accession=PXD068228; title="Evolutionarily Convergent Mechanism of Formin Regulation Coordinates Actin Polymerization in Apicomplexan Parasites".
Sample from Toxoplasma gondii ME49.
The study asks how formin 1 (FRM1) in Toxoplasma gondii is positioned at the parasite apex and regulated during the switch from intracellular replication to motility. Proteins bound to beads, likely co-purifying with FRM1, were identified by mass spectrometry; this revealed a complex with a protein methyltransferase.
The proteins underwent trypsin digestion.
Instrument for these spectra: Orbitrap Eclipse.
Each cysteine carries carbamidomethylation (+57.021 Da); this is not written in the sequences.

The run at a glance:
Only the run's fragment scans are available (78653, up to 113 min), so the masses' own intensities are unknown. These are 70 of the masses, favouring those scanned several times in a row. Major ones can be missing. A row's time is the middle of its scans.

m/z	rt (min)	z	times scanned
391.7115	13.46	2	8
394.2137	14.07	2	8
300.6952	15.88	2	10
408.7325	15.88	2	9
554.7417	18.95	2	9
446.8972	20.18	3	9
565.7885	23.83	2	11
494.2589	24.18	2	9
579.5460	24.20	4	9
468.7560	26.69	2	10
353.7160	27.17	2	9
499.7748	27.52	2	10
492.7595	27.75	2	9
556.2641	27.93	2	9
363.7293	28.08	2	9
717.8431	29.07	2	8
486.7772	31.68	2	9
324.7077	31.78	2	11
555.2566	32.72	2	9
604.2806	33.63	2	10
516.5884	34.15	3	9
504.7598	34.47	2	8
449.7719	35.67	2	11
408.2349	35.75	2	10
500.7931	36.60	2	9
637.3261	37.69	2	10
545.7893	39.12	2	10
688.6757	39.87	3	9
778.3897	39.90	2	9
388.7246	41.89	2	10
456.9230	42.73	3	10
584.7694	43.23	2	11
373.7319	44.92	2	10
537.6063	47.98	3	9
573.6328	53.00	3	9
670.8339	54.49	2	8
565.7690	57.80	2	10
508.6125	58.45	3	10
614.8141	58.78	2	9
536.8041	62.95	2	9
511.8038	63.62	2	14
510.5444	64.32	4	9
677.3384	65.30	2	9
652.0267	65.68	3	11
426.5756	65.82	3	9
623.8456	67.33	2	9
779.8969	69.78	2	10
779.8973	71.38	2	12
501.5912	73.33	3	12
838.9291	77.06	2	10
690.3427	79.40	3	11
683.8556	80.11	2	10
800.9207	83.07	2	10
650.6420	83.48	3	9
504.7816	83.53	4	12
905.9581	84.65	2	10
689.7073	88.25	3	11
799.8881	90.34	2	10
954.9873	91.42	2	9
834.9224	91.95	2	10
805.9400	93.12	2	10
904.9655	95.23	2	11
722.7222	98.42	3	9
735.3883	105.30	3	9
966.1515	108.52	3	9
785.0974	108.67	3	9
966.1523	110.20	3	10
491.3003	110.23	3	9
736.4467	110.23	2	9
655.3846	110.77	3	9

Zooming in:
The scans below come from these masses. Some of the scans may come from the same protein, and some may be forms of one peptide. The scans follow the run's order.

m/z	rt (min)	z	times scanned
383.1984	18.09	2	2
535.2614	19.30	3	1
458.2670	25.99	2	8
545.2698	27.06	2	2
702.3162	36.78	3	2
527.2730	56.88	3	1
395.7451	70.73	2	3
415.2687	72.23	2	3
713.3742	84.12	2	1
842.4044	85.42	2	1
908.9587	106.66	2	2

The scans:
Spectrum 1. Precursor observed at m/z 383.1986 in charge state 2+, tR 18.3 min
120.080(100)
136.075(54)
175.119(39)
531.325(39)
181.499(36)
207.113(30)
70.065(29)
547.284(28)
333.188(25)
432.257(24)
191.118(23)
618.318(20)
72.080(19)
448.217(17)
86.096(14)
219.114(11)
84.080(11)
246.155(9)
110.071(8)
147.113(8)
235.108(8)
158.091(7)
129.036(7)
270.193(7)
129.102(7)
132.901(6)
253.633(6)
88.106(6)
Peak annotations: 120.080: Imm-F, 175.119: y1, 547.284: y5, 333.188: y3, 191.118: a2, 618.318: y6, 72.080: Imm-V, 448.217: y4, 219.114: b2, 246.155: y2, 158.091: y1-NH3
Top candidate: FAVDSAR, probability 0.99
From: Peptidyl-prolyl cis-trans isomerase (TGME49_241830, A0A125YVH7)

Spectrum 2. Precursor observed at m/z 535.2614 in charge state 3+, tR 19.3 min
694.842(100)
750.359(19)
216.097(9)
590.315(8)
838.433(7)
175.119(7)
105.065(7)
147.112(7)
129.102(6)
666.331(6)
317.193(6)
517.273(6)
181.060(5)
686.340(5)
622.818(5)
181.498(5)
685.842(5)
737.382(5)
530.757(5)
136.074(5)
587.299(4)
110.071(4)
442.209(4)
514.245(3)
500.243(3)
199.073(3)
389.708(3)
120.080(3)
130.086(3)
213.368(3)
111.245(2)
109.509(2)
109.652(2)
Peak annotations: 694.842: y13^2, 750.359: y14-NH3^2, 216.097: b2, 175.119: y1, 666.331: y12^2, 317.193: y3, 517.273: y5, 686.340: y13-H2O^2 13C, 622.818: y11^2, 685.842: y13-H2O^2, 530.757: y9^2, 587.299: y10^2, 500.243: y5-NH3, 199.073: b2-NH3
Top candidate: SQGSALREEEAEAAR, probability 0.99
From: Peptidyl-prolyl cis-trans isomerase (TGME49_241830, A0A125YVH7)

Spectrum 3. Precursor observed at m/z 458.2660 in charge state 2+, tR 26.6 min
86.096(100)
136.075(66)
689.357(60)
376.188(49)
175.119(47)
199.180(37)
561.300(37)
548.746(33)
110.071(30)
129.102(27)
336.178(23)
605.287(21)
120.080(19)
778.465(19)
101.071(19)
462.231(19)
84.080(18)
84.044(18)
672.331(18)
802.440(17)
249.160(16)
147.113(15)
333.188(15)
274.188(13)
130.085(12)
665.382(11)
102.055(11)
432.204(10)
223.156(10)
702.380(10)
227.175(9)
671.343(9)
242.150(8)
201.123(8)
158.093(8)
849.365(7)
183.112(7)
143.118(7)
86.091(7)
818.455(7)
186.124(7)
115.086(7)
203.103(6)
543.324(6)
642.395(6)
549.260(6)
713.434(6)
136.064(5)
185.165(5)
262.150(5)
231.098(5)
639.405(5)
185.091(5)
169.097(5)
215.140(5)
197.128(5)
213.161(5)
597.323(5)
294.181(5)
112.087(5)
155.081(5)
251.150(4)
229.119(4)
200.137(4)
Peak annotations: 86.096: Imm-L/I, 689.357: y6, 175.119: y1, 199.180: a2, 561.300: y5, 336.178: y6-H2O^2, 101.071: Imm-Q, 462.231: y4, 84.044: Imm-E-H2O, 672.331: y6-NH3, 802.440: y7, 333.188: y3, 102.055: Imm-E, 227.175: b2, 671.343: y6-H2O, 242.150: internal-LQ, 201.123: internal-VE-CO, 158.093: y1-NH3, 262.150: y2, 112.087: Imm-R-NH3, 229.119: internal-VE
Top candidate: LLQVEASR, probability 0.99
From: 1,4-alpha-glucan branching enzyme (TGME49_209960, S8FBM5)

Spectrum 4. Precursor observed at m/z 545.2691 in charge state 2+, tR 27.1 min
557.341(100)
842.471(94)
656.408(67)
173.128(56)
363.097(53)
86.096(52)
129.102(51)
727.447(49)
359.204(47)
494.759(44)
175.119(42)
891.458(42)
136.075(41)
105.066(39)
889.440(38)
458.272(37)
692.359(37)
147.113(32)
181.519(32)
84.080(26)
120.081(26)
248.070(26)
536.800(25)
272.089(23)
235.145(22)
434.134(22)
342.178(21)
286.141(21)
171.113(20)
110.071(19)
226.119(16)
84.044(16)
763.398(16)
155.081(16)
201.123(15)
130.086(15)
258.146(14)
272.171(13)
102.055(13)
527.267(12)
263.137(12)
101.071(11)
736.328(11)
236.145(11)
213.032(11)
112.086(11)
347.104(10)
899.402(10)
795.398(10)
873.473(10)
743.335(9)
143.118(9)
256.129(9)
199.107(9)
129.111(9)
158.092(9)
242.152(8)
Peak annotations: 557.341: y5, 842.471: y8, 656.408: y6, 363.097: b3, 727.447: y7, 359.204: y3, 175.119: y1, 458.272: y4, 248.070: b2, 434.134: b4, 342.178: y3-NH3, 286.141: internal-DAV, 112.086: Imm-R-NH3, 347.104: internal-CDA, 158.092: y1-NH3
Top candidate: SCDAVVVPSR, probability 0.90
From: 1,4-alpha-glucan branching enzyme (TGME49_209960, S8FBM5)

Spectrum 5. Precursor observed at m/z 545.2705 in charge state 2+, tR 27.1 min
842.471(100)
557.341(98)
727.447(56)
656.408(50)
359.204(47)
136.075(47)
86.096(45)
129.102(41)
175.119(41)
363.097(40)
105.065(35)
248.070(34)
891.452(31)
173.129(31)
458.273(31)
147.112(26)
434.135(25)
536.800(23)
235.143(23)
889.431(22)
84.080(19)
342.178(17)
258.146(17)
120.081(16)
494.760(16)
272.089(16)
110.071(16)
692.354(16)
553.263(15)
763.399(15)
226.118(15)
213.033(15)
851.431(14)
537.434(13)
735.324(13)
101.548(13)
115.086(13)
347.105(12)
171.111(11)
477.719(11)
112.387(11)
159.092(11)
Same precursor as scan 4 and at about the same time. The peaks in common include scan 4's b4, y1, y3, y4, y5, y6, y7 and y8.
Peak annotations: 842.471: y8, 557.341: y5, 727.447: y7, 656.408: y6, 359.204: y3, 175.119: y1, 363.097: b3, 248.070: b2, 458.273: y4, 434.135: b4, 342.178: y3-NH3, 171.111: internal-AV
Top candidate: SCDAVVVPSR, probability 0.99
From: 1,4-alpha-glucan branching enzyme (TGME49_209960, S8FBM5)

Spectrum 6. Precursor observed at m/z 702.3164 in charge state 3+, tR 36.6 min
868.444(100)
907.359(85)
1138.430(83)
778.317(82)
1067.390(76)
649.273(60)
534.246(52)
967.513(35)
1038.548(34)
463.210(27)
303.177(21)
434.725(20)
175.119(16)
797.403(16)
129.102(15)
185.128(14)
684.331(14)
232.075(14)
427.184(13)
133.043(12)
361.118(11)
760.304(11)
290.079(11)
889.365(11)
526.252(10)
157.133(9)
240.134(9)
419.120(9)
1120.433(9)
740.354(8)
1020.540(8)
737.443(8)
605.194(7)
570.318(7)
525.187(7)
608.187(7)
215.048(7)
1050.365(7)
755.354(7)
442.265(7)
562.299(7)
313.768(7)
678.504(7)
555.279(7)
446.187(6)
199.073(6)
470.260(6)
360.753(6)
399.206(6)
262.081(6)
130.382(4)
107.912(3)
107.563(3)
Peak annotations: 868.444: b8, 907.359: y8, 1138.430: y10, 778.317: y7, 1067.390: y9, 649.273: y6, 534.246: y5, 967.513: b9, 1038.548: b10, 463.210: y4, 303.177: y3, 434.725: b8^2, 175.119: y1, 797.403: b7, 185.128: b2, 232.075: internal-AC, 427.184: internal-PEEA, 133.043: Imm-C(cam), 361.118: internal-ACE, 760.304: y7-H2O, 290.079: internal-CE, 526.252: internal-PEEAV, 157.133: a2, 1020.540: b10-H2O, 1050.365: y9-NH3, 442.265: b4, 446.187: y4-NH3, 399.206: b7^2
Top candidate: LAEKPEEAVACEEDACGAR, probability 0.99
From: Uncharacterized protein (TGME49_235670, S8ETH0)

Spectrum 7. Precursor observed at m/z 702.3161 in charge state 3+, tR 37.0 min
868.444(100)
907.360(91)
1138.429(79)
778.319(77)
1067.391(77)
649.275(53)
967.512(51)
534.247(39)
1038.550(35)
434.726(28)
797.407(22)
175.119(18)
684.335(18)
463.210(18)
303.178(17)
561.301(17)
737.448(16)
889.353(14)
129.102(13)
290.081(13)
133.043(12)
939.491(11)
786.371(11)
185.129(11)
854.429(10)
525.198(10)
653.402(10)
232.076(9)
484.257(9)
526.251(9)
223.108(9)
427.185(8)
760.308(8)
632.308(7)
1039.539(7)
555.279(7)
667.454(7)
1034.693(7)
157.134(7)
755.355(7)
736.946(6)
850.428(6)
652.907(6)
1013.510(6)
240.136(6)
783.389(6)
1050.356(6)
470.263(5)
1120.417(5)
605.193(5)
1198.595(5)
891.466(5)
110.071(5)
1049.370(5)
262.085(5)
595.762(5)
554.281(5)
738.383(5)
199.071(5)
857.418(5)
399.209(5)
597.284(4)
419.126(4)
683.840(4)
Same precursor as scan 6 and at about the same time. Recurring here: scan 6's y3, y4, y5, y6, y7, y8, y9 and y10.
Peak annotations: 868.444: b8, 907.360: y8, 1138.429: y10, 778.319: y7, 1067.391: y9, 649.275: y6, 967.512: b9, 534.247: y5, 1038.550: b10, 434.726: b8^2, 797.407: b7, 175.119: y1, 463.210: y4, 303.178: y3, 889.353: y8-H2O, 290.081: internal-CE, 133.043: Imm-C(cam), 185.129: b2, 525.198: y9-H2O^2, 232.076: internal-AC, 484.257: b9^2, 526.251: internal-PEEAV, 427.185: internal-PEEA, 760.308: y7-H2O, 157.134: a2, 850.428: b8-H2O, 1050.356: y9-NH3, 1120.417: y10-H2O, 262.085: internal-CE-CO, 399.209: b7^2, 419.126: internal-CEE
Top candidate: LAEKPEEAVACEEDACGAR, probability 0.99
From: Uncharacterized protein (TGME49_235670, S8ETH0)

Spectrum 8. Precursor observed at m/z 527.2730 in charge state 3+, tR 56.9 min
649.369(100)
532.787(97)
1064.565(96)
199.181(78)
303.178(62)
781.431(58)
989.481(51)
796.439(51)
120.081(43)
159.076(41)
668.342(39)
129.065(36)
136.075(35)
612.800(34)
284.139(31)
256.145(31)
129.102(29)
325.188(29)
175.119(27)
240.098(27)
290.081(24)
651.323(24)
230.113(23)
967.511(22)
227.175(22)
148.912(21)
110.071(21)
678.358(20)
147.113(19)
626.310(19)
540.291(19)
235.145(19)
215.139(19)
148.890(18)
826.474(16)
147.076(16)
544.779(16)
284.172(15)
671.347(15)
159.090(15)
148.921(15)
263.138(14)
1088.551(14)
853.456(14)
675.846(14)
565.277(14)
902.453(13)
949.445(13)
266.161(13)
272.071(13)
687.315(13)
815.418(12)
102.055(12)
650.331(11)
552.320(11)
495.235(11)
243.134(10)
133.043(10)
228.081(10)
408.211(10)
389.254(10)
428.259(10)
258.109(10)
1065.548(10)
Peak annotations: 303.178: y2, 989.481: y8, 120.081: Imm-F, 159.076: b2, 136.075: Imm-Y, 175.119: y1, 230.113: b3, 110.071: Imm-H, 678.358: b7, 626.310: y10^2, 544.779: y9^2, 1088.551: y9, 675.846: y11^2, 565.277: y4, 815.418: y6, 408.211: y6^2
Top candidate: TGAVYVSSHLFDQR, probability 0.90
From: 1,4-alpha-glucan branching enzyme (TGME49_209960, S8FBM5)

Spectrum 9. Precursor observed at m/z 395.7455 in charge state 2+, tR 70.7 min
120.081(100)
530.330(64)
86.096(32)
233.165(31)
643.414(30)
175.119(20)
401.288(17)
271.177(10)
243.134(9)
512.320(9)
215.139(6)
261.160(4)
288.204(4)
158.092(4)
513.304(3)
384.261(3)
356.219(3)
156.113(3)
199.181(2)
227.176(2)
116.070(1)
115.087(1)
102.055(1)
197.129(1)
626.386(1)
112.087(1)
Peak annotations: none made
Top candidate: no confident match

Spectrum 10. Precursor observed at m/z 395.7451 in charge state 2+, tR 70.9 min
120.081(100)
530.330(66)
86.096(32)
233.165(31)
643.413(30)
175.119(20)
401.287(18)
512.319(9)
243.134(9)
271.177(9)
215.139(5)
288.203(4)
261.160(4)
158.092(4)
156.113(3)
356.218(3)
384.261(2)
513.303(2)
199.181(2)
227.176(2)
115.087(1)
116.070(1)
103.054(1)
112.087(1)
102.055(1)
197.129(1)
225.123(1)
Peak annotations: none made
Top candidate: not identified

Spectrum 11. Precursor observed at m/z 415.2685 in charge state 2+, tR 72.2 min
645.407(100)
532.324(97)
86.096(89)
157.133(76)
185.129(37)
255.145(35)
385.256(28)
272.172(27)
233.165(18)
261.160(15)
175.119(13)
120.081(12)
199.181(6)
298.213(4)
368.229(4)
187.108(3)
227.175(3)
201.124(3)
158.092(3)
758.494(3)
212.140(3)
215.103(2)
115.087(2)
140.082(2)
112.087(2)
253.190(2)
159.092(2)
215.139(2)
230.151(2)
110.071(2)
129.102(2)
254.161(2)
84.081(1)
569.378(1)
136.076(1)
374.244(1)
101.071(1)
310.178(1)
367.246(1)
Peak annotations: 645.407: y5, 532.324: y4, 86.096: Imm-L/I, 157.133: a2, 185.129: b2, 255.145: y2-NH3, 385.256: y3, 272.172: y2, 233.165: internal-LF-CO, 261.160: internal-LF, 175.119: y1, 120.081: Imm-F, 199.181: internal-LL-CO, 298.213: b3, 368.229: y3-NH3, 227.175: internal-LL, 158.092: y1-NH3, 758.494: y6, 112.087: Imm-R-NH3, 254.161: y2-H2O, 374.244: internal-LLF, 367.246: y3-H2O
Top candidate: ALLFLPR, probability 0.65 / ALLLFPR, probability 0.10

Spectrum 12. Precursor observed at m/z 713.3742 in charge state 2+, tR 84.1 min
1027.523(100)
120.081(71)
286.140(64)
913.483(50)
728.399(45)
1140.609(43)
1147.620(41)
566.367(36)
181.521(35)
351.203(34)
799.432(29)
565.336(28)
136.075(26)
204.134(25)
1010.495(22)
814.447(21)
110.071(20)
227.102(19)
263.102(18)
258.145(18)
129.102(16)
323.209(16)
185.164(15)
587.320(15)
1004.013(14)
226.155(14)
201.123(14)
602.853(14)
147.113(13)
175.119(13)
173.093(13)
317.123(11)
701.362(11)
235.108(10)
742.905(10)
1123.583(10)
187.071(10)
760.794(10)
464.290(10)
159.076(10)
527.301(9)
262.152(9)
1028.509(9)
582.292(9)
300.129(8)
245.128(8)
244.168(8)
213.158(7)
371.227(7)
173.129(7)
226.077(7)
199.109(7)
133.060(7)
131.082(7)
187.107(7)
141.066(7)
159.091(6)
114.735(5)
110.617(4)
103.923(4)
Peak annotations: 1027.523: y9, 120.081: Imm-F, 286.140: b3, 913.483: y8, 728.399: y6, 1140.609: y10, 351.203: y3, 799.432: y7, 565.336: y5, 136.075: Imm-Y, 204.134: y2, 1010.495: y9-NH3, 258.145: a3, 129.102: y1-H2O, 185.164: internal-VL-CO, 147.113: y1, 235.108: internal-AY, 1123.583: y10-NH3, 187.071: b2, 464.290: y4, 159.076: a2, 300.129: internal-NNA, 213.158: internal-VL, 187.107: y2-NH3
Top candidate: ADVLNNAYTLFGK, probability 0.99
From: Peptidyl-prolyl cis-trans isomerase (TGME49_241830, A0A125YVH7)

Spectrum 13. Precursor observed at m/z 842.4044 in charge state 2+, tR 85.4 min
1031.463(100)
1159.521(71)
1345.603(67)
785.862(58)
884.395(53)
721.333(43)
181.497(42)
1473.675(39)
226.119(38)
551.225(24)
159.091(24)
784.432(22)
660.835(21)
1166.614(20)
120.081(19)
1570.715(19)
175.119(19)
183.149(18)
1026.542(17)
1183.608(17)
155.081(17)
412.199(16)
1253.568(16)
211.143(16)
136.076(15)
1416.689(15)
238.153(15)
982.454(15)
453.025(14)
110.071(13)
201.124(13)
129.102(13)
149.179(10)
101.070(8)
Peak annotations: 1031.463: y8, 1159.521: y9, 1345.603: y10, 785.862: y13^2, 884.395: y7, 721.333: y6, 1473.675: y12, 226.119: internal-PGA, 551.225: y4, 159.091: Imm-W, 120.081: Imm-F, 1570.715: y13, 175.119: y1, 183.149: a2, 155.081: internal-PG, 412.199: internal-PGAW, 211.143: b2, 136.076: Imm-Y, 101.070: Imm-Q
Top candidate: LPGAWQFYGICESR, probability 0.99
From: Uncharacterized protein (TGME49_235670, S8ETH0)

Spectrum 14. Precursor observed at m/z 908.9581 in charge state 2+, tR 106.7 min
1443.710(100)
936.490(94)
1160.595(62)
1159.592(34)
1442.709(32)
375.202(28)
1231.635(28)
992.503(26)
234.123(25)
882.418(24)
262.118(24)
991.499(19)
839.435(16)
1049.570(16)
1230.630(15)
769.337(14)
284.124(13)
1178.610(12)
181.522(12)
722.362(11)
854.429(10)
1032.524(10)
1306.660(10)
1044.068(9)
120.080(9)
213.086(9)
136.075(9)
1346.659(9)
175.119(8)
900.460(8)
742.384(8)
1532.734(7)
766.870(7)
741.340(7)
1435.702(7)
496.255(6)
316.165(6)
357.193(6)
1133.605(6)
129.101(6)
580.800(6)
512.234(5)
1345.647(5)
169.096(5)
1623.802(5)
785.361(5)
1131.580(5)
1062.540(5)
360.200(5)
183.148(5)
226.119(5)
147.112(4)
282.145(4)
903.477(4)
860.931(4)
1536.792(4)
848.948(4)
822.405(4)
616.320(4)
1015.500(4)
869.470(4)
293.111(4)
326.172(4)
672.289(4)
Peak annotations: 1159.592: y10, 1442.709: y13, 375.202: b3, 234.123: a2, 262.118: b2, 991.499: y8, 1230.630: y11, 284.124: internal-PDA, 120.080: Imm-F, 1346.659: y12 13C, 175.119: y1, 496.255: y8^2, 357.193: b3-H2O, 1345.647: y12, 1062.540: y9, 326.172: internal-LPD
Top candidate: NFLPDAPAPALCDFLR, probability 0.99
From: Uncharacterized protein (TGME49_235670, S8ETH0)

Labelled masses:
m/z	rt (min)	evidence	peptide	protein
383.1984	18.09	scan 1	FAVDSAR	Peptidyl-prolyl cis-trans isomerase (A0A125YVH7)
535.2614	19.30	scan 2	SQGSALREEEAEAAR	Peptidyl-prolyl cis-trans isomerase (A0A125YVH7)
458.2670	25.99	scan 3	LLQVEASR	1,4-alpha-glucan branching enzyme (S8FBM5)
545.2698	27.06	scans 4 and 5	SCDAVVVPSR	1,4-alpha-glucan branching enzyme (S8FBM5)
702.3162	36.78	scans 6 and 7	LAEKPEEAVACEEDACGAR	Uncharacterized protein (S8ETH0)
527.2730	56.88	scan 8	TGAVYVSSHLFDQR	1,4-alpha-glucan branching enzyme (S8FBM5)
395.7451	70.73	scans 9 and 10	not assigned	-
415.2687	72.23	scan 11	ALLFLPR (uncertain)	-
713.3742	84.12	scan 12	ADVLNNAYTLFGK	Peptidyl-prolyl cis-trans isomerase (A0A125YVH7)
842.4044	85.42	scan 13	LPGAWQFYGICESR	Uncharacterized protein (S8ETH0)
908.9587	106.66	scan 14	NFLPDAPAPALCDFLR	Uncharacterized protein (S8ETH0)

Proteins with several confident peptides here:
- Scans 1, 2 and 12: 3 peptides of Peptidyl-prolyl cis-trans isomerase (TGME49_241830, A0A125YVH7). These scans cover residues 136-148, 223-237 and 517-523 of its 575 residues.
- Scans 3, 4, 5 and 8: 3 peptides of 1,4-alpha-glucan branching enzyme (TGME49_209960, S8FBM5). These scans cover residues 1139-1146, 1341-1350 and 1660-1673 of its 1707 residues.
- Scans 6, 7, 13 and 14: 3 peptides of Uncharacterized protein (TGME49_235670, S8ETH0). These scans cover residues 256-269, 282-297 and 473-491 of its 558 residues.